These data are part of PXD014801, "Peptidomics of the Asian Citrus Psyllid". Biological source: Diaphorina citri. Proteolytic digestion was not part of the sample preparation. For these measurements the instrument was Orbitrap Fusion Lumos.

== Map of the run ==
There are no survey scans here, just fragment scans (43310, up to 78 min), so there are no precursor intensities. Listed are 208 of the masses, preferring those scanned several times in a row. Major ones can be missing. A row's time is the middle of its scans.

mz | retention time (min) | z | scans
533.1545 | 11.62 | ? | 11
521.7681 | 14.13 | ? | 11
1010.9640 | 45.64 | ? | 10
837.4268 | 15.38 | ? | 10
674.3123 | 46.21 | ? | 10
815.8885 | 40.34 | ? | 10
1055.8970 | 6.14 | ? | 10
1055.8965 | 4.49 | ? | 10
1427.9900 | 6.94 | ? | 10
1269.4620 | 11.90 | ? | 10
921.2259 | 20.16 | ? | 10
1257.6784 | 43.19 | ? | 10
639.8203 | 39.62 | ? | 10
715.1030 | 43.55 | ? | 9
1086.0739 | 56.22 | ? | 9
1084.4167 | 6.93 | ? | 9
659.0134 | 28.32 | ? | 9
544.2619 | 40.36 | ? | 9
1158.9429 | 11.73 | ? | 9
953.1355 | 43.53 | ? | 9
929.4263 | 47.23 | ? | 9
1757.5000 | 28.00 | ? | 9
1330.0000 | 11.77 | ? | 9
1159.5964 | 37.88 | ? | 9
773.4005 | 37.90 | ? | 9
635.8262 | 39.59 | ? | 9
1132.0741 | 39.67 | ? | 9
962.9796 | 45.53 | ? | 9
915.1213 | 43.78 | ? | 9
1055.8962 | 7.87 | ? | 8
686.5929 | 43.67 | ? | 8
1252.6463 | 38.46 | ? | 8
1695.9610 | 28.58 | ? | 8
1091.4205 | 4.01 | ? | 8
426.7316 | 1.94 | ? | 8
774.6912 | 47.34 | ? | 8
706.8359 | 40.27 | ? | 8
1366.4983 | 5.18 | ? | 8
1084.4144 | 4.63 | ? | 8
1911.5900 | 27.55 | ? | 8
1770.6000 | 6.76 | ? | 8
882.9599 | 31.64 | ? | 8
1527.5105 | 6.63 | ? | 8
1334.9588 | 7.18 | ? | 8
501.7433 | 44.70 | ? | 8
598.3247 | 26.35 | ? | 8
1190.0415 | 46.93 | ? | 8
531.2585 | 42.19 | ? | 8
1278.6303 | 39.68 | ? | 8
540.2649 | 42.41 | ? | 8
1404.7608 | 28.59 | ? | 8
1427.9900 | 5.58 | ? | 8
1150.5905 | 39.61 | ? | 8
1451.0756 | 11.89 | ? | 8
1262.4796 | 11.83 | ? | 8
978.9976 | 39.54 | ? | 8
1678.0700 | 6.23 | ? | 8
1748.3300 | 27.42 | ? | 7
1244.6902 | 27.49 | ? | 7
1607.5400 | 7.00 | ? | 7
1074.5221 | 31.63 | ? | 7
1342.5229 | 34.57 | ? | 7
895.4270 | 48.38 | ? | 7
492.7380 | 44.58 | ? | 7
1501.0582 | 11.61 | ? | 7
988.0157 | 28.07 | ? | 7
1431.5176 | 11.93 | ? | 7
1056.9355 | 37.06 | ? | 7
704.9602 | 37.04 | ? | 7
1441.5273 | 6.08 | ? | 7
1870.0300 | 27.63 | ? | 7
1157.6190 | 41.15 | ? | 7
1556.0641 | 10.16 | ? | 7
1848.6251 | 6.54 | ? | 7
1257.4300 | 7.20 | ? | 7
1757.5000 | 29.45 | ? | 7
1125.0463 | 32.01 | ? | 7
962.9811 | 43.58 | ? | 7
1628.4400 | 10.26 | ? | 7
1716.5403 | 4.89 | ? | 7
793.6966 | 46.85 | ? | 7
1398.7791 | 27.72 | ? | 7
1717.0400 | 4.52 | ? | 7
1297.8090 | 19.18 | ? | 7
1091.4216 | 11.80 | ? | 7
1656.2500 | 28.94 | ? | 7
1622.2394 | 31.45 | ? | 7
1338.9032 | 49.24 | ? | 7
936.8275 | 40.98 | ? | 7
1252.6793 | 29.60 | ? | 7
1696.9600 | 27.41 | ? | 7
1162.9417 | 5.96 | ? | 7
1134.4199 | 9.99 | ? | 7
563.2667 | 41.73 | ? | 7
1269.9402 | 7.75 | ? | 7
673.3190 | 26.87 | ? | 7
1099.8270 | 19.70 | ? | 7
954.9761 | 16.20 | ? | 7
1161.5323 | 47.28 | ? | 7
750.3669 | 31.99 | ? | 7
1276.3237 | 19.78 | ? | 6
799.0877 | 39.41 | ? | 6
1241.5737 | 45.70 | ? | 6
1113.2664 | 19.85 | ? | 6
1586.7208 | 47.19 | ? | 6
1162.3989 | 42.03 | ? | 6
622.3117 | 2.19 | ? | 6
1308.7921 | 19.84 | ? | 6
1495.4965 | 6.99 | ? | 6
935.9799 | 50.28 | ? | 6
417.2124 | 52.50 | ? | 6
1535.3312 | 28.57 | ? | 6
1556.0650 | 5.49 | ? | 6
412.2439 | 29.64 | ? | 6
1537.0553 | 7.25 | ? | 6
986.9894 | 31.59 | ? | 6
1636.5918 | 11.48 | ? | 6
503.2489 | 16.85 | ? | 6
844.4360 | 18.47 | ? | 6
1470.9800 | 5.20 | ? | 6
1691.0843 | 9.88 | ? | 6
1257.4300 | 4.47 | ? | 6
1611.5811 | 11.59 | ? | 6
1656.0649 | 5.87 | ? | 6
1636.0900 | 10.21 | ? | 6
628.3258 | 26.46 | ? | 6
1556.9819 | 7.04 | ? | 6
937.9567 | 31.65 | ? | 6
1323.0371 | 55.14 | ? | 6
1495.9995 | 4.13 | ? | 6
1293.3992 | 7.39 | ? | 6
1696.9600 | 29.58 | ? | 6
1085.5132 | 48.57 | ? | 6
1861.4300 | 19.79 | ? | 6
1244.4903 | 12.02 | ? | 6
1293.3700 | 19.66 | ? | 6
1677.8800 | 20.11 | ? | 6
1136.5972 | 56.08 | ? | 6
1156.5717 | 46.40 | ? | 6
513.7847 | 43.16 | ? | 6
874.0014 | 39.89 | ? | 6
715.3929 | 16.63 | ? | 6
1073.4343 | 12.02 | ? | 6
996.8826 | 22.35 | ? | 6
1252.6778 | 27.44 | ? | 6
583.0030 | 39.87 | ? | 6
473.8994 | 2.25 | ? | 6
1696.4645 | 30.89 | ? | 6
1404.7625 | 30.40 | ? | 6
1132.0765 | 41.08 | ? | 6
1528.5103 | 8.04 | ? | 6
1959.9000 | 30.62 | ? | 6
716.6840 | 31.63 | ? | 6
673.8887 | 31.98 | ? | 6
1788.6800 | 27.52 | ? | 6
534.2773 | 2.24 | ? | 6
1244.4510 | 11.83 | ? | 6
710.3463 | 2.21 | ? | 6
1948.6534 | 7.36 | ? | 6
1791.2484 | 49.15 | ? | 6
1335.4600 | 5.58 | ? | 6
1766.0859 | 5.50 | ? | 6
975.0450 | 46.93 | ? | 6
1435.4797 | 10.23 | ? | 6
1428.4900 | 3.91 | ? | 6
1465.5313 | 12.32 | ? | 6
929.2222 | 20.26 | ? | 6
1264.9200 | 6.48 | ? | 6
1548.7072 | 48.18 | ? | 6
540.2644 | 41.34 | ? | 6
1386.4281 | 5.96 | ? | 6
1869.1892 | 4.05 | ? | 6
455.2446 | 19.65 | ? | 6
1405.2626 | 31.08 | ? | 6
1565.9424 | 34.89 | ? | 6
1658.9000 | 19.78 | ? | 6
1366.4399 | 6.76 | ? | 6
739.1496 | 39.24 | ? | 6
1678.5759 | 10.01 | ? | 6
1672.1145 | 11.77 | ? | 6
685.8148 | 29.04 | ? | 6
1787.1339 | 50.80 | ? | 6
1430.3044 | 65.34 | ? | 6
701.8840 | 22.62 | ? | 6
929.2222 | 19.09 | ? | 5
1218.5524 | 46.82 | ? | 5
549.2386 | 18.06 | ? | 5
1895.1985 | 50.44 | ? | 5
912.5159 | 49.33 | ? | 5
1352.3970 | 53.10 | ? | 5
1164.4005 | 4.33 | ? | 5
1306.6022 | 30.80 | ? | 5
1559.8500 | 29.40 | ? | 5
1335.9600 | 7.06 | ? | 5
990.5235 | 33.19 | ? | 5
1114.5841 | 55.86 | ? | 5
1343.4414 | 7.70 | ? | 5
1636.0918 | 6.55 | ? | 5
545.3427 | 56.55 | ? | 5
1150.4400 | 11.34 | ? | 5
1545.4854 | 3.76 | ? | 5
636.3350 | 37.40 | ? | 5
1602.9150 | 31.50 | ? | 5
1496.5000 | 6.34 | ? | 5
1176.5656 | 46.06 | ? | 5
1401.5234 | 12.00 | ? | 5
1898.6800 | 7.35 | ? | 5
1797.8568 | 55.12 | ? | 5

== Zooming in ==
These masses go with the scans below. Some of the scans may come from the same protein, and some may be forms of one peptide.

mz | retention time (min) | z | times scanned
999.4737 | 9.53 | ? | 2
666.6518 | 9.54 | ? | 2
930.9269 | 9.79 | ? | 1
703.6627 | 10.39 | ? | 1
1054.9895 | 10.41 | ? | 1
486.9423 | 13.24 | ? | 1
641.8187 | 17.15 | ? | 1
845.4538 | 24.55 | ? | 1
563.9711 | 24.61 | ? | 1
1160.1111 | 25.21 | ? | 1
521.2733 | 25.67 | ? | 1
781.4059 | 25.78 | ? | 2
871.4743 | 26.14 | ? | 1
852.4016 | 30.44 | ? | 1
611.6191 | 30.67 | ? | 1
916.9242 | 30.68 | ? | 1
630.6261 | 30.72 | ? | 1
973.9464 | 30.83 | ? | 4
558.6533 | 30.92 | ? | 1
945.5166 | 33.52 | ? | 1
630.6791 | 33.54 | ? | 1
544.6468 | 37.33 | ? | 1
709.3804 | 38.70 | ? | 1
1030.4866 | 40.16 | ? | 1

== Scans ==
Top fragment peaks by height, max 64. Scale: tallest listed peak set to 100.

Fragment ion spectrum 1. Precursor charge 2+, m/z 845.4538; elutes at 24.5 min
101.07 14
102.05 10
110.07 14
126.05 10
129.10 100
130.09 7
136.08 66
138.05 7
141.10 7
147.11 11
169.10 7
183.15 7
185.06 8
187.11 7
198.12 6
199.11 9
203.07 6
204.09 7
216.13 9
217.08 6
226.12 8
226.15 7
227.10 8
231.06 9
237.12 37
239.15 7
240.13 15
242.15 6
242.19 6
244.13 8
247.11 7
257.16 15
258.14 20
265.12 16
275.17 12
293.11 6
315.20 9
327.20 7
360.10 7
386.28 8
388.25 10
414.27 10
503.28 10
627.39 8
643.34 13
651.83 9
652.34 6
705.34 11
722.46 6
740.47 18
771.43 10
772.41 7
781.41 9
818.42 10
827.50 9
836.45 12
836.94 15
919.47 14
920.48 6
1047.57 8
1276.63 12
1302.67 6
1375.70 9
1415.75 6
Peak identities: 101.07 imm(Q), 129.10 y1-H2O, 130.09 y1-NH3, 147.11 y1, 198.12 b2-H2O, 199.11 b2-NH3, 216.13 b2, 257.16 y2-H2O, 258.14 y2-NH3, 275.17 y2, 315.20 b3, 386.28 a4, 388.25 y3, 414.27 b4, 503.28 y4, 643.34 b6, 651.83 b12(2+), 705.34 y6, 771.43 b7, 781.41 y14(2+), 818.42 y7, 836.45 precursor-H2O(2+), 836.94 precursor-NH3(2+), 919.47 y8, 1047.57 y9, 1276.63 y11, 1375.70 y12, 1415.75 b13
Rank 1: KSVVNDKTLSDDLQK - 99%
From: Uncharacterized protein LOC108253232 (LOC108253232, A0A3Q0JB07)

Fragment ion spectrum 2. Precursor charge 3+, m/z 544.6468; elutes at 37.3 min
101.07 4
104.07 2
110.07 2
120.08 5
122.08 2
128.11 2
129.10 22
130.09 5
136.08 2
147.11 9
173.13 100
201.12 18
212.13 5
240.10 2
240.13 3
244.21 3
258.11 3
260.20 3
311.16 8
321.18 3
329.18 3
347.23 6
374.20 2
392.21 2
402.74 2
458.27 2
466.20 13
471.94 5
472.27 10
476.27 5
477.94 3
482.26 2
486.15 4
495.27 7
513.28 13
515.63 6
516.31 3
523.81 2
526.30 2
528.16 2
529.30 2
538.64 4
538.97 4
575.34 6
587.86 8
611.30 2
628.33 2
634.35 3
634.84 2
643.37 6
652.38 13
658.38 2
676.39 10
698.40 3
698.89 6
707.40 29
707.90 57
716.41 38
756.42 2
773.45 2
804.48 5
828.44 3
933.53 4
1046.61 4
Peak identities: 101.07 imm(Q), 129.10 y1-H2O, 130.09 y1-NH3, 147.11 y1, 173.13 a2, 201.12 b2, 240.10 QE-H2O internal, 258.11 QE internal, 260.20 y2, 329.18 b3, 347.23 y3, 402.74 y7(2+), 476.27 y4, 477.94 y12(3+), 515.63 y13(3+), 523.81 y9(2+), 529.30 b9(2+), 538.64 precursor-H2O(3+), 538.97 precursor-NH3(3+), 575.34 y5, 587.86 y10(2+), 634.35 b11-H2O(2+), 634.84 b11-NH3(2+), 643.37 y11-H2O(2+), 652.38 y11(2+), 658.38 y6-H2O, 676.39 y6, 707.40 y12-H2O(2+), 707.90 y12-NH3(2+), 716.41 y12(2+), 804.48 y7, 828.44 b7, 933.53 y8, 1046.61 y9
Rank 1: SIQEKLEKTVESLK - 99%
From: Uncharacterized protein LOC108253232 (LOC108253232, A0A3Q0JB07)

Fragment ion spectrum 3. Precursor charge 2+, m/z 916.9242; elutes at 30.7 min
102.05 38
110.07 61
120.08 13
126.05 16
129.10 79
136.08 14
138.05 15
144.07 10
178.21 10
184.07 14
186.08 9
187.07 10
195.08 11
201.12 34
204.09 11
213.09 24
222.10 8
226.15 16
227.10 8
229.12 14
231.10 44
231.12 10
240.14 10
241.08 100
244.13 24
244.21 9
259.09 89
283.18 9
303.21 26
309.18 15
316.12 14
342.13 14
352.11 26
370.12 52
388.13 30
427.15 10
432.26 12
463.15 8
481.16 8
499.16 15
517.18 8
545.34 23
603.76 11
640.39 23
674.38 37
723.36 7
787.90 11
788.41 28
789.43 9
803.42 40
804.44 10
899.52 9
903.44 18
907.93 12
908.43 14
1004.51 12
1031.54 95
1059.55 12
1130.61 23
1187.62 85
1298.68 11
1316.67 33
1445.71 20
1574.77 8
Peak identities: 102.05 a1, 129.10 y1-H2O, 187.07 EG internal, 201.12 DL-CO internal, 229.12 DL internal, 231.10 a2, 241.08 b2-H2O, 259.09 b2, 303.21 y2, 316.12 EEG internal, 370.12 b3-H2O, 388.13 b3, 432.26 y3, 499.16 b4-H2O, 517.18 b4, 545.34 y4, 674.38 y5, 723.36 y12(2+), 803.42 y6, 907.93 precursor-H2O(2+), 908.43 precursor-H2O(2+)+i, 1031.54 y8, 1130.61 y9, 1187.62 y10, 1298.68 y11-H2O, 1316.67 y11, 1445.71 y12, 1574.77 y13
Rank 1: EEEEEGVDLEELERK - 99%
From: Lon protease homolog (LOC103517923, A0A1S4ELY5)

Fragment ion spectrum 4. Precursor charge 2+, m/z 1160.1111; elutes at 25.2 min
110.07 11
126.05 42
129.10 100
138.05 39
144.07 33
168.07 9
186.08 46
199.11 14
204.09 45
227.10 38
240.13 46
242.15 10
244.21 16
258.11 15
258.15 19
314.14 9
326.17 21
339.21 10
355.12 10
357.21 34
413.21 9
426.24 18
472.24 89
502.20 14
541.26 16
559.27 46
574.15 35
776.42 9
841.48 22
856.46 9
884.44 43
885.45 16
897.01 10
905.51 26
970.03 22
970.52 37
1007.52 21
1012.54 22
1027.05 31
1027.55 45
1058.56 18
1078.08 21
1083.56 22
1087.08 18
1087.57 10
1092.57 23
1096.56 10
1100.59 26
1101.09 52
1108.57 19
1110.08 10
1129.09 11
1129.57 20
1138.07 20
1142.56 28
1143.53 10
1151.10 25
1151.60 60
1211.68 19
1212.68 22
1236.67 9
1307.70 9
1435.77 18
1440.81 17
Peak identities: 199.11 PE-CO internal, 227.10 PE internal, 240.13 b2-H2O, 242.15 QI internal, 258.11 QE internal, 258.15 b2, 314.14 SPE internal, 326.17 PEV internal, 339.21 b3-H2O, 357.21 b3, 472.24 b4, 541.26 b5-H2O, 559.27 b5, 776.42 b14-NH3(2+), 841.48 b15(2+), 884.44 b8, 897.01 b16-NH3(2+), 905.51 b16(2+), 970.03 b17(2+), 1007.52 y8, 1012.54 b9, 1027.05 b18(2+), 1027.55 b18(2+)+i, 1083.56 b10, 1087.57 y19-NH3(2+), 1100.59 b19(2+), 1101.09 b19(2+)+i, 1108.57 y9, 1151.10 precursor-H2O(2+), 1151.60 precursor-NH3(2+), 1211.68 b11, 1212.68 b11+i, 1236.67 y10, 1307.70 y11, 1440.81 b13
Rank 1: KEVDSPEVKAKTKQIQENFT - 99%
From: Uncharacterized protein LOC108253232 (LOC108253232, A0A3Q0JB07)

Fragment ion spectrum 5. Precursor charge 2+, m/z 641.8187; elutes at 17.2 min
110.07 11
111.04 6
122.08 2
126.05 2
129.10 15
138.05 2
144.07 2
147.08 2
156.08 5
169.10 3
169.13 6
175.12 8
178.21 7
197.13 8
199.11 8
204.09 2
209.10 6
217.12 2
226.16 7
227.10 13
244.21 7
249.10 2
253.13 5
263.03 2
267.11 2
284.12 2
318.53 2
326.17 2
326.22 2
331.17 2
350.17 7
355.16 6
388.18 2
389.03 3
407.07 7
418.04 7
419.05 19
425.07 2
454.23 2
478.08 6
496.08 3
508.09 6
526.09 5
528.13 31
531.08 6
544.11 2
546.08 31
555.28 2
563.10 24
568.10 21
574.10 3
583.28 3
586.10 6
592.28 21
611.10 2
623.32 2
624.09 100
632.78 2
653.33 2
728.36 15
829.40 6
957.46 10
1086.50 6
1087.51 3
Peak identities: 147.08 y2, 169.13 a2, 197.13 b2, 326.17 b3, 331.17 y4, 388.18 y5, 454.23 b5, 555.28 b6, 583.28 y13-H2O(2+), 592.28 y13(2+), 728.36 y8, 829.40 y9, 957.46 y11, 1086.50 y12
Rank 1: VPEGATPKDGPSAG - 99%
From: Lon protease homolog (LOC103517923, A0A1S4ELY5)

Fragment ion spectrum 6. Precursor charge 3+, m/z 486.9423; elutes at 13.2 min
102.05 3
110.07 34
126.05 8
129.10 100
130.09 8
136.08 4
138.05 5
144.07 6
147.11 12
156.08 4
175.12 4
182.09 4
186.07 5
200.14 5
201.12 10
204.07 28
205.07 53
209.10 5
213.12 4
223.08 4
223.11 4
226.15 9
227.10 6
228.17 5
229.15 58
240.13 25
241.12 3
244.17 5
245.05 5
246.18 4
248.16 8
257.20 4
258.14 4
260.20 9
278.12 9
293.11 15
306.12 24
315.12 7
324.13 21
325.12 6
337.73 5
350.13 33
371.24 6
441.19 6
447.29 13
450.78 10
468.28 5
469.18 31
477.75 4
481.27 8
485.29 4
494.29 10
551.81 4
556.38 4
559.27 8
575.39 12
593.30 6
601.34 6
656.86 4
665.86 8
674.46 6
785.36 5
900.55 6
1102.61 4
Against scan 4, the neutral mass is about 860.40 Da lighter. The peaks in common include scan 4's b2 and b5. Moved by the same mass: scan 4's y8 to 147.11 (y1 here), y9 to 248.16 (y2 here), y11 to 447.29 (y4 here).
Peak identities: 102.05 imm(E), 129.10 y1-H2O, 130.09 y1-NH3, 147.11 y1, 240.13 b2-H2O, 241.12 b2-NH3, 248.16 y2, 258.14 b2, 337.73 y6(2+), 447.29 y4, 450.78 y8(2+), 481.27 precursor-NH3(3+), 485.29 y9-H2O(2+), 494.29 y9(2+), 551.81 y10(2+), 559.27 b5, 575.39 y5, 601.34 y11(2+), 656.86 b12(2+), 665.86 y12(2+), 674.46 y6, 785.36 b7, 900.55 y8, 1102.61 y10
Rank 1: KEVDSPEVKAKTK - 99%
From: Uncharacterized protein LOC108253232 (LOC108253232, A0A3Q0JB07)

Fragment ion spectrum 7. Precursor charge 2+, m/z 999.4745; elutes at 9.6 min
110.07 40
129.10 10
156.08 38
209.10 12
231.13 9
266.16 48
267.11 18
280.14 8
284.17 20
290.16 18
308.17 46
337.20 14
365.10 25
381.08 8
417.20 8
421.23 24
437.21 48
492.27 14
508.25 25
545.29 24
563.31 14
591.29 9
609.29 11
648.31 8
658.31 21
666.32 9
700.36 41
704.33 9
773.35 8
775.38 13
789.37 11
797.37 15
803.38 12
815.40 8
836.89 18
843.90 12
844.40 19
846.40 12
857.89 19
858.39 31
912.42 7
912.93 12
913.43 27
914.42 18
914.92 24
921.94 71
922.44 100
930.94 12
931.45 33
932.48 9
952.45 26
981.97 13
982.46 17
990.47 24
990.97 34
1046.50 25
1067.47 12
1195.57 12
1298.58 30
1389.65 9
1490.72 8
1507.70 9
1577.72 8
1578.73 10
Peak identities: 110.07 imm(H), 156.08 y1, 209.10 HA internal, 266.16 y2-H2O, 267.11 HE internal, 280.14 HAA internal, 284.17 y2, 290.16 b3-H2O, 308.17 b3, 337.20 AHK internal, 417.20 HAAH internal, 421.23 y3, 437.21 b4, 492.27 y4, 508.25 b5, 563.31 y5, 591.29 b6-H2O, 609.29 b6, 648.31 b7-H2O, 658.31 y11-NH3(2+), 666.32 b7, 700.36 y6, 789.37 b15(2+), 797.37 y7-H2O, 803.38 b8, 815.40 y7, 836.89 y15-H2O(2+), 857.89 b16(2+), 858.39 b16(2+)+i, 912.93 b17-H2O(2+), 913.43 b17-NH3(2+), 914.42 y16(2+), 914.92 y16(2+)+i, 921.94 b17(2+), 922.44 b17(2+)+i, 952.45 y8, 990.47 precursor-H2O(2+), 990.97 precursor-NH3(2+), 1046.50 b10, 1067.47 y9, 1195.57 y10, 1298.58 b12, 1389.65 y12, 1490.72 y13, 1577.72 b15, 1578.73 b15+i
Rank 1: AVHEATGHKDHDHAAHKH - 99%
From: Uncharacterized protein LOC108253232 (LOC108253232, A0A3Q0JB07)

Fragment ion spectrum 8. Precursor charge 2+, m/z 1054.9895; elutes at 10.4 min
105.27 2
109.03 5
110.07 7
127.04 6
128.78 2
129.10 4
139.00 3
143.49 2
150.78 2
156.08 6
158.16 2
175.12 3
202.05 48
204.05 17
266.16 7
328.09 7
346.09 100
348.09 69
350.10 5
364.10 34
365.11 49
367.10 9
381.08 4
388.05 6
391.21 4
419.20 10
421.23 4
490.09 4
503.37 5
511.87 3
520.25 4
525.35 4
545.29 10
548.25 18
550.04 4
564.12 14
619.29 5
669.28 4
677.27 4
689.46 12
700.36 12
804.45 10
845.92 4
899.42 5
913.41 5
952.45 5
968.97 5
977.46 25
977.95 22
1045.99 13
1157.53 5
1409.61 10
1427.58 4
Against scan 7, the neutral mass is about 111.03 Da heavier. The peaks in common include that scan's y1, y3, y6 and y8. Moved by the same mass: that scan's b3 to 419.20 (b4 here), b4 to 548.25 (b5 here), b5 to 619.29 (b6 here), b10 to 1157.53 (b11 here), b12 to 1409.61 (b13 here).
Peak identities: 110.07 imm(H), 156.08 y1, 266.16 y2-H2O, 391.21 a4, 419.20 b4, 421.23 y3, 520.25 a5, 548.25 b5, 619.29 b6, 700.36 y6, 913.41 b17(2+), 952.45 y8, 977.46 b18(2+), 1045.99 precursor-H2O(2+), 1157.53 b11, 1409.61 b13
Rank 1: [Gln->pyro-Glu]-QAVHEATGHKDHDHAAHKH - 90%
From: Uncharacterized protein LOC108253232 (LOC108253232, A0A3Q0JB07)

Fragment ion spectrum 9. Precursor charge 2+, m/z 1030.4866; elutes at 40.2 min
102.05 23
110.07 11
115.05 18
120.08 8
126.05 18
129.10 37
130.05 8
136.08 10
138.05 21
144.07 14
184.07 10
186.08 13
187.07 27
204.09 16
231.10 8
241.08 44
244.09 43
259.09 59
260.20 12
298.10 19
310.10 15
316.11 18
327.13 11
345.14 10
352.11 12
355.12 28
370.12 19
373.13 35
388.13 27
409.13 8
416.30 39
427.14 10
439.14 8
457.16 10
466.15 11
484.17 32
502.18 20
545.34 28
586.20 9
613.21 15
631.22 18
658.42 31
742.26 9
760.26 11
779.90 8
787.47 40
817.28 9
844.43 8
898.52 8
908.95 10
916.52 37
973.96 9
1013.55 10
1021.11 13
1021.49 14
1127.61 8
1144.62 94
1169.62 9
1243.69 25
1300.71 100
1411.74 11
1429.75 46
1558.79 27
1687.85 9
Peak identities: 102.05 imm(E), 115.05 b2, 187.07 GE internal, 231.10 EE-CO internal, 241.08 EE-H2O internal, 244.09 b3, 259.09 EE internal, 260.20 y2, 298.10 GEE-H2O internal, 316.11 GEE internal, 345.14 a4, 355.12 b4-H2O, 370.12 EEE-H2O internal, 373.13 b4, 388.13 EEE internal, 416.30 y3, 484.17 b5-H2O, 502.18 b5, 545.34 y4, 613.21 b6-H2O, 631.22 b6, 658.42 y5, 742.26 b7-H2O, 760.26 b7, 779.90 y13(2+), 787.47 y6, 817.28 b8, 844.43 y14(2+), 908.95 y15(2+), 916.52 y7, 1021.49 precursor-H2O(2+), 1144.62 y9, 1243.69 y10, 1300.71 y11, 1411.74 y12-H2O, 1429.75 y12, 1558.79 y13, 1687.85 y14
Rank 1: GGEEEEEGVDLEELERKI - 99%
From: Lon protease homolog (LOC103517923, A0A1S4ELY5)

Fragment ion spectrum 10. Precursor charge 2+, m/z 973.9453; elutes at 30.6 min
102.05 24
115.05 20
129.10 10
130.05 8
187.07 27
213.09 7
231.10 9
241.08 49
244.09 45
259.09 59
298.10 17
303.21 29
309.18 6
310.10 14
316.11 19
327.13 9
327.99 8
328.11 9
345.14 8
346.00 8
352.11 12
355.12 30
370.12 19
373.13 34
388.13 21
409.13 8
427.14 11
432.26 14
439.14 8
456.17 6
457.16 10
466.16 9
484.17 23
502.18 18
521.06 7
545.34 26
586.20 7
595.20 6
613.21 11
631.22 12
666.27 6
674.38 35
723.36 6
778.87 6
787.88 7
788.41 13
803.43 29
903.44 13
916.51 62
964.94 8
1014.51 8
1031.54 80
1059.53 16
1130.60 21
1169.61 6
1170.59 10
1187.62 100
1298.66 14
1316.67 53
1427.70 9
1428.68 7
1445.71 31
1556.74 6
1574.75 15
Against scan 9, this peptide measures about 113.08 Da lighter. The peaks in common include that scan's b2, b3, b4, b5 and b6. Shifted by that mass: scan 9's y3 to 303.21 (y2 here), y4 to 432.26 (y3 here), y5 to 545.34 (y4 here), y6 to 674.38 (y5 here), y7 to 803.43 (y6 here).
Peak identities: 102.05 imm(E), 115.05 b2, 129.10 y1-H2O, 187.07 GE internal, 231.10 EE-CO internal, 241.08 EE-H2O internal, 244.09 b3, 259.09 EE internal, 298.10 GEE-H2O internal, 303.21 y2, 316.11 GEE internal, 345.14 a4, 355.12 b4-H2O, 370.12 EEE-H2O internal, 373.13 b4, 388.13 EEE internal, 432.26 y3, 484.17 b5-H2O, 502.18 b5, 545.34 y4, 613.21 b6-H2O, 631.22 b6, 674.38 y5, 723.36 y12(2+), 778.87 y13-H2O(2+), 787.88 y13(2+), 803.43 y6, 916.51 y7, 964.94 precursor-H2O(2+), 1014.51 y8-NH3, 1031.54 y8, 1130.60 y9, 1169.61 y10-H2O, 1170.59 y10-NH3, 1187.62 y10, 1298.66 y11-H2O, 1316.67 y11, 1427.70 y12-H2O, 1428.68 y12-NH3, 1445.71 y12, 1556.74 y13-H2O, 1574.75 y13
Rank 1: GGEEEEEGVDLEELERK - 99%
From: Lon protease homolog (LOC103517923, A0A1S4ELY5)

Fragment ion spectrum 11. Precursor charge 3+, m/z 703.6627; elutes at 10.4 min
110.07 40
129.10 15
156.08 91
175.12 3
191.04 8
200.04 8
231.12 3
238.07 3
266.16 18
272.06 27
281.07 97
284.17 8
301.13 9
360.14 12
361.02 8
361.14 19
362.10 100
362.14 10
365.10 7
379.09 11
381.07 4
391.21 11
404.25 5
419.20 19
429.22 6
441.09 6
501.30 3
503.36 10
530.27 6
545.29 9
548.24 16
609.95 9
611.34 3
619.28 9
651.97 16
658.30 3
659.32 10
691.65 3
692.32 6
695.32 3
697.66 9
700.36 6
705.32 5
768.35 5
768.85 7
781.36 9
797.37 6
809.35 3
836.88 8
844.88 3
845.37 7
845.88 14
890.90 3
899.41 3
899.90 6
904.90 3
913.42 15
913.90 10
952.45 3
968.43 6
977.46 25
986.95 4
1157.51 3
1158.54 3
The same neutral mass as scan 8, in a different charge state and at about the same time. Recurring here: that scan's b4, b5, b11, b17(2+), b18(2+), y1, y6 and y8.
Peak identities: 110.07 imm(H), 156.08 y1, 266.16 y2-H2O, 284.17 y2, 391.21 a4, 419.20 b4, 548.24 b5, 609.95 y16(3+), 619.28 b6, 658.30 y11-NH3(2+), 695.32 y12(2+), 697.66 precursor-H2O(3+), 700.36 y6, 705.32 b13(2+), 781.36 y14(2+), 797.37 y7-H2O, 809.35 b15(2+), 836.88 y15-H2O(2+), 844.88 b16(2+), 845.37 b16(2+)+i, 845.88 y15(2+), 904.90 b17-NH3(2+), 913.42 b17(2+), 952.45 y8, 968.43 b18-H2O(2+), 977.46 b18(2+), 1157.51 b11
Rank 1: [Gln->pyro-Glu]-QAVHEATGHKDHDHAAHKH - 99%
From: Uncharacterized protein LOC108253232 (LOC108253232, A0A3Q0JB07)

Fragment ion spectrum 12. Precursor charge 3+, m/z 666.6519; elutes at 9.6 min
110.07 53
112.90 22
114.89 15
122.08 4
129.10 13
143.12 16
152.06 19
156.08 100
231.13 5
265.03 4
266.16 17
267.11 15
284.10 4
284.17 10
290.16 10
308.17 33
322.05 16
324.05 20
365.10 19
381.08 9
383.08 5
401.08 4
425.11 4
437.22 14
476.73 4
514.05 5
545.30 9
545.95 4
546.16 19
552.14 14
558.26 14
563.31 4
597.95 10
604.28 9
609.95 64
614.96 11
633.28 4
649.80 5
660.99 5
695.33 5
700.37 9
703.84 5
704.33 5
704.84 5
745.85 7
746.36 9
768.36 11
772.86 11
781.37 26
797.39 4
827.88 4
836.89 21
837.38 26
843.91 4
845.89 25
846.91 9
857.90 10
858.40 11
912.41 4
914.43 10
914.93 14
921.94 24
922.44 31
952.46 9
The same neutral mass as scan 7, at another charge and at about the same time. The peaks in common include scan 7's b16(2+), b17(2+), y1, y2, y5, y6, y8 and y16(2+).
Peak identities: 110.07 imm(H), 143.12 a2, 156.08 y1, 266.16 y2-H2O, 267.11 HE internal, 284.17 y2, 290.16 b3-H2O, 308.17 b3, 437.22 b4, 476.73 y8(2+), 563.31 y5, 609.95 y16(3+), 649.80 b12(2+), 695.33 y12(2+), 700.37 y6, 745.85 y13(2+), 746.36 y13(2+)+i, 772.86 y14-NH3(2+), 781.37 y14(2+), 797.39 y7-H2O, 836.89 y15-H2O(2+), 837.38 y15-NH3(2+), 845.89 y15(2+), 857.90 b16(2+), 858.40 b16(2+)+i, 914.43 y16(2+), 914.93 y16(2+)+i, 921.94 b17(2+), 922.44 b17(2+)+i, 952.46 y8
Rank 1: AVHEATGHKDHDHAAHKH - 99%
From: Uncharacterized protein LOC108253232 (LOC108253232, A0A3Q0JB07)

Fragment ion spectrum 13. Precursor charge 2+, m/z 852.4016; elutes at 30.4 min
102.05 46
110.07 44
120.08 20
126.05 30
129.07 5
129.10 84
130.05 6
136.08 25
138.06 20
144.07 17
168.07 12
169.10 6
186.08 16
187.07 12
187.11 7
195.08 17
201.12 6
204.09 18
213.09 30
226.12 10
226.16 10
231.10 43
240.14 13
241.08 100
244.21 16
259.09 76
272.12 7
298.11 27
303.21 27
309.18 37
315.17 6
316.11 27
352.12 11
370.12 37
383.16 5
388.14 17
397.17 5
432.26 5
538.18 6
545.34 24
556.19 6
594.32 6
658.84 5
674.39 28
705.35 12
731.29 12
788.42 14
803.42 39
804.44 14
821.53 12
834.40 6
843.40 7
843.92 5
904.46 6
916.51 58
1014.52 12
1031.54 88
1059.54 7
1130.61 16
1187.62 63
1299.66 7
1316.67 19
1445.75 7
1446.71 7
Relative to scan 3, the neutral mass is about 129.05 Da lighter. The peaks in common include scan 3's y3, y4, y5, y6, y8, y9, y10 and y11. Moved by the same mass, divided by the ion's charge: that scan's y12(2+) to 658.84 (y11(2+) here).
Peak identities: 102.05 a1, 129.10 y1-H2O, 187.07 EG internal, 231.10 a2, 241.08 b2-H2O, 259.09 b2, 272.12 GVD internal, 303.21 y2, 370.12 b3-H2O, 388.14 b3, 432.26 y3, 545.34 y4, 556.19 b5-H2O, 594.32 y10(2+), 658.84 y11(2+), 674.39 y5, 803.42 y6, 843.40 precursor-H2O(2+), 916.51 y7, 1014.52 y8-NH3, 1031.54 y8, 1130.61 y9, 1187.62 y10, 1299.66 y11-NH3, 1316.67 y11
Rank 1: EEEEGVDLEELERK - 99%
From: Lon protease homolog (LOC103517923, A0A1S4ELY5)

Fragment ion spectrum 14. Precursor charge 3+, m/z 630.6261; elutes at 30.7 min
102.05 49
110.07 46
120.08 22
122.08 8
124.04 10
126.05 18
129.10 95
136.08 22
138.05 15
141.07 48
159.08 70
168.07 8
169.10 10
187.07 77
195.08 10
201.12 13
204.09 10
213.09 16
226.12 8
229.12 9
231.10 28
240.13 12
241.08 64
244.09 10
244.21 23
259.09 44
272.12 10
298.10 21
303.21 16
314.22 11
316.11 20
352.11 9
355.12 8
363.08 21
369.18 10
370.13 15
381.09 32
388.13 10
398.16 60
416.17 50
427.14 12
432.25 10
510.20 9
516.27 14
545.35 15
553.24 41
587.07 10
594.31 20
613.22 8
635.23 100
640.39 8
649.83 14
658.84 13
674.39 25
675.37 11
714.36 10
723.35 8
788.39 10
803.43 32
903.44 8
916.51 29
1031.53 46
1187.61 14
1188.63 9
Relative to scan 10, this peptide measures about 57.02 Da lighter. Recurring here: that scan's y2, y3, y4, y5, y6, y7, y8 and y12(2+). Shifted by that mass: that scan's b3 to 187.07 (b2 here), b4 to 316.11 (b3 here).
Peak identities: 102.05 imm(E), 129.10 y1-H2O, 159.08 a2, 187.07 b2, 272.12 GVD internal, 298.10 b3-H2O, 303.21 y2, 316.11 b3, 370.13 EEE-H2O internal, 388.13 EEE internal, 427.14 b4-H2O, 432.25 y3, 516.27 y8(2+), 545.35 y4, 594.31 y10(2+), 649.83 y11-H2O(2+), 658.84 y11(2+), 674.39 y5, 714.36 y12-H2O(2+), 723.35 y12(2+), 803.43 y6, 916.51 y7, 1031.53 y8
Rank 1: GEEEEEGVDLEELERK - 99%
From: Lon protease homolog (LOC103517923, A0A1S4ELY5)

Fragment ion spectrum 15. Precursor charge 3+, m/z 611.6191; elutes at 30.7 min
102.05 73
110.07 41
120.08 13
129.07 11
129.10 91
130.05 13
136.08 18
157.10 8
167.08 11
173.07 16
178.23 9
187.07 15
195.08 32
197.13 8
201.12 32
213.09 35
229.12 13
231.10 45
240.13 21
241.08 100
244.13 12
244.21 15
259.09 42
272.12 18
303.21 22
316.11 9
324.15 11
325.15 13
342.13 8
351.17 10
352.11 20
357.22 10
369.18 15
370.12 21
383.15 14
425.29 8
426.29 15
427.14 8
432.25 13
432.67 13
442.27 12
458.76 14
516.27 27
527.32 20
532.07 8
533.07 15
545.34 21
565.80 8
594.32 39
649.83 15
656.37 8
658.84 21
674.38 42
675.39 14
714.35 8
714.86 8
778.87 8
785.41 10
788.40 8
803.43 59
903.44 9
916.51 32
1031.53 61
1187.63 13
Same neutral mass as scan 3, at another charge and at about the same time. The peaks in common include that scan's b2, y2, y3, y4, y5, y6, y8 and y10.
Peak identities: 102.05 a1, 129.10 y1-H2O, 157.10 GV internal, 187.07 EG internal, 201.12 DL-CO internal, 229.12 DL internal, 231.10 a2, 241.08 b2-H2O, 259.09 b2, 272.12 GVD internal, 303.21 y2, 316.11 EEG internal, 370.12 b3-H2O, 432.25 y3, 458.76 y7(2+), 516.27 y8(2+), 527.32 y4-H2O, 545.34 y4, 565.80 y9(2+), 594.32 y10(2+), 649.83 y11-H2O(2+), 656.37 y5-H2O, 658.84 y11(2+), 674.38 y5, 714.35 y12-H2O(2+), 714.86 y12-H2O(2+)+i, 778.87 y13-H2O(2+), 785.41 y6-H2O, 803.43 y6, 916.51 y7, 1031.53 y8, 1187.63 y10
Rank 1: EEEEEGVDLEELERK - 99%
From: Lon protease homolog (LOC103517923, A0A1S4ELY5)

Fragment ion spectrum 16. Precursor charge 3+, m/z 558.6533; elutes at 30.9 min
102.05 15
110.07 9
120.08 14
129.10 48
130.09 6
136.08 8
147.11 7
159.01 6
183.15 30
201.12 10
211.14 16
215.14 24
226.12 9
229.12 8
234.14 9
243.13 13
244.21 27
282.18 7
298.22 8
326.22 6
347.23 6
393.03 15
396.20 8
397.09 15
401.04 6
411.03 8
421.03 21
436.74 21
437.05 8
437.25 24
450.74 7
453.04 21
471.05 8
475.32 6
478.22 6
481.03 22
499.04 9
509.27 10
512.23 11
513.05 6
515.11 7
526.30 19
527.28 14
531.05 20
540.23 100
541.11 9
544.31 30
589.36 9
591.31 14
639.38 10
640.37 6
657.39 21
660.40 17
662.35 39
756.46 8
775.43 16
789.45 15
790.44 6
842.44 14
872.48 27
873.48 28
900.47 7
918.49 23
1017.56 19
Peak identities: 102.05 imm(E), 129.10 y1-H2O, 130.09 y1-NH3, 147.11 y1, 234.14 y2, 347.23 y3, 450.74 y8-H2O(2+), 475.32 y4, 526.30 b5-H2O, 527.28 b5-NH3, 544.31 b5, 589.36 y5, 591.31 b11-H2O(2+), 639.38 b6-H2O, 657.39 b6, 660.40 y6, 756.46 b7, 789.45 y7, 900.47 y8-H2O, 918.49 y8, 1017.56 y9
Rank 1: KSLNTIVEEANKLSK - 99%
From: Uncharacterized protein LOC108253232 (LOC108253232, A0A3Q0JB07)

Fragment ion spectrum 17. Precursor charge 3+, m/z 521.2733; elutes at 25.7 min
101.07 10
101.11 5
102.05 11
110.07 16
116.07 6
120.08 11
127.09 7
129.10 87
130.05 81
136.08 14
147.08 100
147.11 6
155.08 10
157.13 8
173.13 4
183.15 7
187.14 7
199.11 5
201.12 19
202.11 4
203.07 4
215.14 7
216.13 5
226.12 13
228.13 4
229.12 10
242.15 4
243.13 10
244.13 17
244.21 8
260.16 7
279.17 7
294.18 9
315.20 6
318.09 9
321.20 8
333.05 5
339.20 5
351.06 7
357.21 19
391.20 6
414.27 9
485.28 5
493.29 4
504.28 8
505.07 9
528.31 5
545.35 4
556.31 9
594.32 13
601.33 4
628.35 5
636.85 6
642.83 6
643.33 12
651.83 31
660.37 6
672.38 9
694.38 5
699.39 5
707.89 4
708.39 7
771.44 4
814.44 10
Against scan 1, the neutral mass is about 128.09 Da lighter. Shared peaks include scan 1's b2, b3, b4, b6, b7 and b12(2+). Shifted by that mass: that scan's y2 to 147.08 (y1 here), y3 to 260.16 (y2 here).
Peak identities: 101.07 imm(Q), 101.11 a1, 130.05 y1-NH3, 147.08 y1, 199.11 b2-NH3, 216.13 b2, 242.15 y2-H2O, 243.13 y2-NH3, 260.16 y2, 315.20 b3, 318.09 SDD internal, 414.27 b4, 493.29 b9(2+), 528.31 b5, 594.32 b11(2+), 642.83 b12-H2O(2+), 643.33 b6, 651.83 b12(2+), 771.44 b7
Rank 1: KSVVNDKTLSDDLQ - 99%
From: Uncharacterized protein LOC108253232 (LOC108253232, A0A3Q0JB07)

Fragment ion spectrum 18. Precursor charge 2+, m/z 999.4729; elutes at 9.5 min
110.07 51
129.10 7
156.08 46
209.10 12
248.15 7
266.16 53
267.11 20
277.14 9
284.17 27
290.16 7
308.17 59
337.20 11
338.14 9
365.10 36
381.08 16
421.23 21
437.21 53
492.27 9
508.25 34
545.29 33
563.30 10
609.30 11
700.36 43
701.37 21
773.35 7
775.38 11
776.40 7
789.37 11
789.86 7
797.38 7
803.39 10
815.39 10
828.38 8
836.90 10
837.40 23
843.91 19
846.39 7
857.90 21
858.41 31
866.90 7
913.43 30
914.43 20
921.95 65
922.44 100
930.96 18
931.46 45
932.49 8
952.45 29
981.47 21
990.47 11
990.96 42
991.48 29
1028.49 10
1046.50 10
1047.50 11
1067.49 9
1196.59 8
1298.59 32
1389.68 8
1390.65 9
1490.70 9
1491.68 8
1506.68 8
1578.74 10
Same neutral mass as scan 12, in a different charge state and at about the same time. The peaks in common include that scan's b16(2+), b17(2+), y1, y2, y5, y6, y8 and y16(2+).
Peak identities: 110.07 imm(H), 156.08 y1, 209.10 HA internal, 266.16 y2-H2O, 267.11 HE internal, 284.17 y2, 290.16 b3-H2O, 308.17 b3, 337.20 AHK internal, 338.14 HEA internal, 421.23 y3, 437.21 b4, 492.27 y4, 508.25 b5, 563.30 y5, 609.30 b6, 700.36 y6, 789.37 b15(2+), 797.38 y7-H2O, 803.39 b8, 815.39 y7, 836.90 y15-H2O(2+), 857.90 b16(2+), 858.41 b16(2+)+i, 913.43 b17-NH3(2+), 914.43 y16(2+), 921.95 b17(2+), 931.46 b9, 952.45 y8, 990.47 precursor-H2O(2+), 990.96 precursor-NH3(2+), 1028.49 b10-H2O, 1046.50 b10, 1047.50 b10+i, 1067.49 y9, 1298.59 b12, 1389.68 y12, 1490.70 y13, 1506.68 b14
Rank 1: AVHEATGHKDHDHAAHKH - 99%
From: Uncharacterized protein LOC108253232 (LOC108253232, A0A3Q0JB07)

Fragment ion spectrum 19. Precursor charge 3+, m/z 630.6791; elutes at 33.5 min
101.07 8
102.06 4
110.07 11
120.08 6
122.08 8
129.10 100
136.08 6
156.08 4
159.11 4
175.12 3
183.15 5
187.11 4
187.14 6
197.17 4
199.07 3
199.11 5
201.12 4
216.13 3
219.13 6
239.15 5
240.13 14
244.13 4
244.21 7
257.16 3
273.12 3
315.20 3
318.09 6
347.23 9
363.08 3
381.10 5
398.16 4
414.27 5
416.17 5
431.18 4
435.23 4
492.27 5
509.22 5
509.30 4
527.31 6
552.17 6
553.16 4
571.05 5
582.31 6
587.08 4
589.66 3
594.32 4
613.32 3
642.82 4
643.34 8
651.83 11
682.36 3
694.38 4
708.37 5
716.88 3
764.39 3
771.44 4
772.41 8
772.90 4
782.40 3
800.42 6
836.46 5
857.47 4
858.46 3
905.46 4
Relative to scan 1, the neutral mass is about 200.12 Da heavier. Recurring here: scan 1's b2, b3, b4, b6, b7 and b12(2+). Moved by the same mass: scan 1's y1 to 347.23 (y3 here), y6 to 905.46 (y8 here).
Peak identities: 101.07 imm(Q), 199.11 b2-NH3, 201.12 y2-H2O, 216.13 b2, 219.13 y2, 315.20 b3, 318.09 SDD internal, 347.23 y3, 414.27 b4, 431.18 LSDD internal, 594.32 b11(2+), 642.82 b12-H2O(2+), 643.34 b6, 651.83 b12(2+), 708.37 b13(2+), 771.44 b7, 772.41 b14(2+), 800.42 y7-H2O, 836.46 b15(2+), 905.46 y8
Rank 1: KSVVNDKTLSDDLQKLS - 99%
From: Uncharacterized protein LOC108253232 (LOC108253232, A0A3Q0JB07)

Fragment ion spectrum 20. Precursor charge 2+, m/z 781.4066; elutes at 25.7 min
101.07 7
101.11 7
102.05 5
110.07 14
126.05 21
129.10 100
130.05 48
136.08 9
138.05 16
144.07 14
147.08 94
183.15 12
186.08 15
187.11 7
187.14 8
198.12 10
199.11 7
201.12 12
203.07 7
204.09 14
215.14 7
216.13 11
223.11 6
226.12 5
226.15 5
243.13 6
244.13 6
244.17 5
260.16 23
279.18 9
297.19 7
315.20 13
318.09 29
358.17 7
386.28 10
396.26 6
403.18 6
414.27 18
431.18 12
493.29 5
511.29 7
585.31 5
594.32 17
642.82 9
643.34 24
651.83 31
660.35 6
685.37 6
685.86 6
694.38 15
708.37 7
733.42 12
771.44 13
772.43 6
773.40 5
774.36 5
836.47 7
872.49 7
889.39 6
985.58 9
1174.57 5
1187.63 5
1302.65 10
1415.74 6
Same neutral mass as scan 17, in a different charge state and at about the same time. The peaks in common include scan 17's b4, b6, b7, b9(2+), b11(2+), b12(2+), y1 and y2.
Peak identities: 101.07 imm(Q), 101.11 a1, 130.05 y1-NH3, 147.08 y1, 187.11 SV internal, 187.14 TL-CO internal, 198.12 b2-H2O, 199.11 b2-NH3, 201.12 LS internal, 203.07 SD internal, 215.14 TL internal, 216.13 b2, 243.13 y2-NH3, 244.13 DK internal, 260.16 y2, 297.19 b3-H2O, 315.20 b3, 318.09 SDD internal, 358.17 NDK internal, 386.28 a4, 396.26 b4-H2O, 414.27 b4, 431.18 LSDD internal, 493.29 b9(2+), 511.29 b5-NH3, 585.31 b11-H2O(2+), 594.32 b11(2+), 642.82 b12-H2O(2+), 643.34 b6, 651.83 b12(2+), 708.37 b13(2+), 771.44 b7, 774.36 y7-NH3, 985.58 b9, 1187.63 b11, 1302.65 b12, 1415.74 b13
Rank 1: KSVVNDKTLSDDLQ - 99%
From: Uncharacterized protein LOC108253232 (LOC108253232, A0A3Q0JB07)

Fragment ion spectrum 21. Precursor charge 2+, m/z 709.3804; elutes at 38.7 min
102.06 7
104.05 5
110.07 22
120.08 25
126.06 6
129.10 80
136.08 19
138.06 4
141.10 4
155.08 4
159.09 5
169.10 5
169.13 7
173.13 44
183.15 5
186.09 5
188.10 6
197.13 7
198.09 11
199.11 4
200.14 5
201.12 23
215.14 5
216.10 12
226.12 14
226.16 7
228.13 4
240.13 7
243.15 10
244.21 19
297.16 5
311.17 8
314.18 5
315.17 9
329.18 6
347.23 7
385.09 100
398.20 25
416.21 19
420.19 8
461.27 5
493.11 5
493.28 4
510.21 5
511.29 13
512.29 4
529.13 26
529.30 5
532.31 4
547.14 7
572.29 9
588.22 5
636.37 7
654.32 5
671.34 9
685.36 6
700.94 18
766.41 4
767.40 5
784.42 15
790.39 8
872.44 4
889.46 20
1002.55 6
Peak identities: 102.06 imm(E), 173.13 a2, 201.12 b2, 297.16 b3-H2O, 311.17 LNT-H2O internal, 314.18 ANK internal, 315.17 b3, 329.18 LNT internal, 347.23 y3, 398.20 b4-H2O, 416.21 b4, 461.27 y4, 511.29 b5-H2O, 529.30 b5, 532.31 y5, 790.39 y7, 872.44 y8-NH3, 889.46 y8, 1002.55 y9
Rank 1: SLNTIVEEANKLS - 99%
From: Uncharacterized protein LOC108253232 (LOC108253232, A0A3Q0JB07)

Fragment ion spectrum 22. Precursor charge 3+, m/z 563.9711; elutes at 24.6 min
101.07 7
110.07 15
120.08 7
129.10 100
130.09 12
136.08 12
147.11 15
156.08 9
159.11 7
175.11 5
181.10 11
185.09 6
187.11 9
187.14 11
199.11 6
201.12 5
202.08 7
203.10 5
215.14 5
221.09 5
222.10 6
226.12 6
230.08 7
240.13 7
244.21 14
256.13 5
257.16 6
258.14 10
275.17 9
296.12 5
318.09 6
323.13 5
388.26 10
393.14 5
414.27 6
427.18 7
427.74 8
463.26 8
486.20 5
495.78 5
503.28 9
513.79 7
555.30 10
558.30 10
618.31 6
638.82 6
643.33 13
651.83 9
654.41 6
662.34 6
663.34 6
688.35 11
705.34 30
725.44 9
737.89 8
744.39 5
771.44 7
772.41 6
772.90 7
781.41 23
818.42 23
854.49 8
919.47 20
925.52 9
The same neutral mass as scan 1, at another charge and at about the same time. Recurring here: scan 1's y1, y2, y3, y4, y6, y7, y8 and y14(2+).
Peak identities: 101.07 imm(Q), 129.10 y1-H2O, 130.09 y1-NH3, 147.11 y1, 159.11 SV-CO internal, 187.11 SV internal, 187.14 TL-CO internal, 199.11 b2-NH3, 201.12 LS internal, 202.08 ND-CO internal, 215.14 TL internal, 230.08 ND internal, 257.16 y2-H2O, 258.14 y2-NH3, 275.17 y2, 318.09 SDD internal, 388.26 y3, 414.27 b4, 427.74 b8-H2O(2+), 503.28 y4, 558.30 precursor-NH3(3+), 618.31 y5, 638.82 y11(2+), 643.33 b6, 651.83 b12(2+), 688.35 y12(2+), 705.34 y6, 737.89 y13(2+), 771.44 b7, 781.41 y14(2+), 818.42 y7, 919.47 y8
Rank 1: KSVVNDKTLSDDLQK - 99%
From: Uncharacterized protein LOC108253232 (LOC108253232, A0A3Q0JB07)

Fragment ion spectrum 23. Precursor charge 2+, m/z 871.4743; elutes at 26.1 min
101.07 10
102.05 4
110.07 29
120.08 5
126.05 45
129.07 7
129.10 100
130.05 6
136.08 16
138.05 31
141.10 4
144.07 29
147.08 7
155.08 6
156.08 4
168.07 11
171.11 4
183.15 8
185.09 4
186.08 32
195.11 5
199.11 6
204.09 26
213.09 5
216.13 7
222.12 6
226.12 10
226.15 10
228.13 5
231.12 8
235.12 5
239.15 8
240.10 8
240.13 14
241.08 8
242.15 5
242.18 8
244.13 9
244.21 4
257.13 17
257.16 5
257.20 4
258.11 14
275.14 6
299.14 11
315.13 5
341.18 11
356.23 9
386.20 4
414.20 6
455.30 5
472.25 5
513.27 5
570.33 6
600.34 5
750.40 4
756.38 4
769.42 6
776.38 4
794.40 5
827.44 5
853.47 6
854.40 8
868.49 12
Peak identities: 101.07 imm(Q), 129.07 y1-H2O, 130.05 y1-NH3, 147.08 y1, 239.15 b2-H2O, 240.13 b2-NH3, 257.13 y2-H2O, 257.16 b2, 258.11 y2-NH3, 275.14 y2, 356.23 b3, 455.30 b4, 570.33 b5, 769.42 b7, 868.49 b8
Rank 1: KQVVDQAVKAADTLQQ - 90%
From: Uncharacterized protein LOC108253232 (LOC108253232, A0A3Q0JB07)

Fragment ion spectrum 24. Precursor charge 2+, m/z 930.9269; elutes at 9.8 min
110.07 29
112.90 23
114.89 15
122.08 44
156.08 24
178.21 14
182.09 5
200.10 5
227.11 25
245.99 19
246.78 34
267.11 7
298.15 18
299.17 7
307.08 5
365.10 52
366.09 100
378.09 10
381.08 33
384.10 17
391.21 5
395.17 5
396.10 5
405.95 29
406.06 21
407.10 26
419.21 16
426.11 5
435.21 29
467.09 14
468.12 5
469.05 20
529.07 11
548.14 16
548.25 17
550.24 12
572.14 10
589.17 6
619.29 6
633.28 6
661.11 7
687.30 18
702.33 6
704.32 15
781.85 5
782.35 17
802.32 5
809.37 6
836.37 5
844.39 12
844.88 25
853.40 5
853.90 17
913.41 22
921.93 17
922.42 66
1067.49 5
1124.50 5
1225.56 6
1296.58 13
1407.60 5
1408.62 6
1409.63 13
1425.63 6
Peak identities: 110.07 imm(H), 156.08 y1, 182.09 b2-H2O, 200.10 b2, 227.11 y2, 267.11 HE internal, 298.15 y3, 299.17 b3, 395.17 DHAA internal, 419.21 b4-NH3, 435.21 y4, 548.25 b5-NH3, 550.24 y5, 619.29 b6-NH3, 687.30 y6, 704.32 y13-H2O(2+), 781.85 y14(2+), 782.35 b14(2+), 802.32 y7, 809.37 b15-NH3(2+), 844.39 b16-H2O(2+), 844.88 b16-NH3(2+), 853.40 b16(2+), 913.41 b9-H2O, 921.93 precursor-H2O(2+), 922.42 precursor-NH3(2+), 1067.49 y9, 1124.50 y10, 1225.56 y11, 1296.58 y12, 1407.60 y13-H2O, 1408.62 b13-H2O, 1409.63 b13-NH3, 1425.63 y13
Rank 1: QAVHEATGHKDHDHAAH - 99%
From: Uncharacterized protein LOC108253232 (LOC108253232, A0A3Q0JB07)

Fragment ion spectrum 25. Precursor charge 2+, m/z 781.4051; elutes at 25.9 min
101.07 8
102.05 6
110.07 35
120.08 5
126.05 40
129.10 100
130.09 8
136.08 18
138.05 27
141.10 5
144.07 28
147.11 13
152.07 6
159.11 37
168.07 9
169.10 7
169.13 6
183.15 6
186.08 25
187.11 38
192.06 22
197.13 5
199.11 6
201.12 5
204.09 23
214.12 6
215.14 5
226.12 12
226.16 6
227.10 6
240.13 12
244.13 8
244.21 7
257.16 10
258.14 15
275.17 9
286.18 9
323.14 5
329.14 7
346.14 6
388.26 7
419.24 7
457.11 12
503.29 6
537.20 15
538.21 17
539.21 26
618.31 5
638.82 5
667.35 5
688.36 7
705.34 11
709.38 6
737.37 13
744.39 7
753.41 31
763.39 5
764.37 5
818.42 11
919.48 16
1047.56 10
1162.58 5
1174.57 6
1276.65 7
Compared with scan 22, the neutral mass is about 128.10 Da lighter. Shared peaks include that scan's y3, y4, y5, y6, y7, y8, y11(2+) and y12(2+). Shifted by that mass: scan 22's b4 to 286.18 (b3 here).
Peak identities: 101.07 imm(Q), 129.10 y1-H2O, 130.09 y1-NH3, 147.11 y1, 159.11 a2, 169.10 b2-H2O, 187.11 b2, 257.16 y2-H2O, 258.14 y2-NH3, 275.17 y2, 286.18 b3, 329.14 VND internal, 388.26 y3, 503.29 y4, 618.31 y5, 638.82 y11(2+), 688.36 y12(2+), 705.34 y6, 744.39 b7, 818.42 y7, 919.48 y8, 1047.56 y9, 1162.58 y10, 1174.57 b11, 1276.65 y11
Rank 1: SVVNDKTLSDDLQK - 99%
From: Uncharacterized protein LOC108253232 (LOC108253232, A0A3Q0JB07)

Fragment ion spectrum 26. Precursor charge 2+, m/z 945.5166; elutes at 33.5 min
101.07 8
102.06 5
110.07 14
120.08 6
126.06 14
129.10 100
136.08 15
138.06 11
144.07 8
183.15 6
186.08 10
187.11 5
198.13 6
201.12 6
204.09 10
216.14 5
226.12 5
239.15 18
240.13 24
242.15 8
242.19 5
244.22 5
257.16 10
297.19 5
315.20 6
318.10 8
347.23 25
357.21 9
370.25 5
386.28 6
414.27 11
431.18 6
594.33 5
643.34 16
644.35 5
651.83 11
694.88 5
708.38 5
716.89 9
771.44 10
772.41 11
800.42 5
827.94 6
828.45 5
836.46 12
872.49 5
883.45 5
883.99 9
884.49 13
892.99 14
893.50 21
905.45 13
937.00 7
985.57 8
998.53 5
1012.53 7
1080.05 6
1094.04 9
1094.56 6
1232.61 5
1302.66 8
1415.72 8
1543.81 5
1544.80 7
Same neutral mass as scan 19, at another charge and at about the same time. Recurring here: scan 19's b7, b11(2+), b12(2+), b13(2+), b14(2+), b15(2+), y3 and y8.
Peak identities: 101.07 imm(Q), 198.13 b2-H2O, 201.12 y2-H2O, 216.14 b2, 297.19 b3-H2O, 315.20 b3, 318.10 SDD internal, 347.23 y3, 370.25 LQK internal, 386.28 a4, 414.27 b4, 431.18 LSDD internal, 594.33 b11(2+), 643.34 b6, 651.83 b12(2+), 708.38 b13(2+), 771.44 b7, 772.41 b14(2+), 800.42 y7-H2O, 827.94 b15-NH3(2+), 836.46 b15(2+), 872.49 b8, 883.99 b16-H2O(2+), 884.49 b16-NH3(2+), 892.99 b16(2+), 893.50 b16(2+)+i, 905.45 y8, 937.00 precursor-NH3(2+), 985.57 b9, 1302.66 b12, 1415.72 b13, 1543.81 b14
Rank 1: KSVVNDKTLSDDLQKLS - 99%
From: Uncharacterized protein LOC108253232 (LOC108253232, A0A3Q0JB07)

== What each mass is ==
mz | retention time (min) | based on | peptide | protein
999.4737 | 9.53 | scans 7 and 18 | AVHEATGHKDHDHAAHKH | Uncharacterized protein LOC108253232 (A0A3Q0JB07)
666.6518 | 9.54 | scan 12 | AVHEATGHKDHDHAAHKH | Uncharacterized protein LOC108253232 (A0A3Q0JB07)
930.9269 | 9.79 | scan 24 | QAVHEATGHKDHDHAAH | Uncharacterized protein LOC108253232 (A0A3Q0JB07)
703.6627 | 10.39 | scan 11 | [Gln->pyro-Glu]-QAVHEATGHKDHDHAAHKH | Uncharacterized protein LOC108253232 (A0A3Q0JB07)
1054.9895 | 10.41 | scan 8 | [Gln->pyro-Glu]-QAVHEATGHKDHDHAAHKH | Uncharacterized protein LOC108253232 (A0A3Q0JB07)
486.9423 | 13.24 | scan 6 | KEVDSPEVKAKTK | Uncharacterized protein LOC108253232 (A0A3Q0JB07)
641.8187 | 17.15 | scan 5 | VPEGATPKDGPSAG | Lon protease homolog (A0A1S4ELY5)
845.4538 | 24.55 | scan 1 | KSVVNDKTLSDDLQK | Uncharacterized protein LOC108253232 (A0A3Q0JB07)
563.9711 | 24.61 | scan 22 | KSVVNDKTLSDDLQK | Uncharacterized protein LOC108253232 (A0A3Q0JB07)
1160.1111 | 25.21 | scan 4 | KEVDSPEVKAKTKQIQENFT | Uncharacterized protein LOC108253232 (A0A3Q0JB07)
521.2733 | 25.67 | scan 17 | KSVVNDKTLSDDLQ | Uncharacterized protein LOC108253232 (A0A3Q0JB07)
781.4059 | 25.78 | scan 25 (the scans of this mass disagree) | SVVNDKTLSDDLQK | Uncharacterized protein LOC108253232 (A0A3Q0JB07)
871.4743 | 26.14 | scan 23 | KQVVDQAVKAADTLQQ | Uncharacterized protein LOC108253232 (A0A3Q0JB07)
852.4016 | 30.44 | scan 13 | EEEEGVDLEELERK | Lon protease homolog (A0A1S4ELY5)
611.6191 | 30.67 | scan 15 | EEEEEGVDLEELERK | Lon protease homolog (A0A1S4ELY5)
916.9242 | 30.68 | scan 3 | EEEEEGVDLEELERK | Lon protease homolog (A0A1S4ELY5)
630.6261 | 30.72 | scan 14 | GEEEEEGVDLEELERK | Lon protease homolog (A0A1S4ELY5)
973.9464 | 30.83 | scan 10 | GGEEEEEGVDLEELERK | Lon protease homolog (A0A1S4ELY5)
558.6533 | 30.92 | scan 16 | KSLNTIVEEANKLSK | Uncharacterized protein LOC108253232 (A0A3Q0JB07)
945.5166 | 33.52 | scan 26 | KSVVNDKTLSDDLQKLS | Uncharacterized protein LOC108253232 (A0A3Q0JB07)
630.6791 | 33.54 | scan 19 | KSVVNDKTLSDDLQKLS | Uncharacterized protein LOC108253232 (A0A3Q0JB07)
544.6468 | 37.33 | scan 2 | SIQEKLEKTVESLK | Uncharacterized protein LOC108253232 (A0A3Q0JB07)
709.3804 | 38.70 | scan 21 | SLNTIVEEANKLS | Uncharacterized protein LOC108253232 (A0A3Q0JB07)
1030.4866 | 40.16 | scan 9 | GGEEEEEGVDLEELERKI | Lon protease homolog (A0A1S4ELY5)

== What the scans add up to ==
- Scans 1, 2, 4, 6, 7, 8, 11, 12, 16, 17, 18, 19, 20, 21, 22, 23, 24, 25 and 26: 13 peptides of Uncharacterized protein LOC108253232 (LOC108253232, A0A3Q0JB07). These scans cover residues 107-205 of its 205 residues.
- Scans 3, 5, 9, 10, 13, 14 and 15: 6 peptides of Lon protease homolog (LOC103517923, A0A1S4ELY5). These scans cover residues 127-144 and 557-570 of its 665 residues.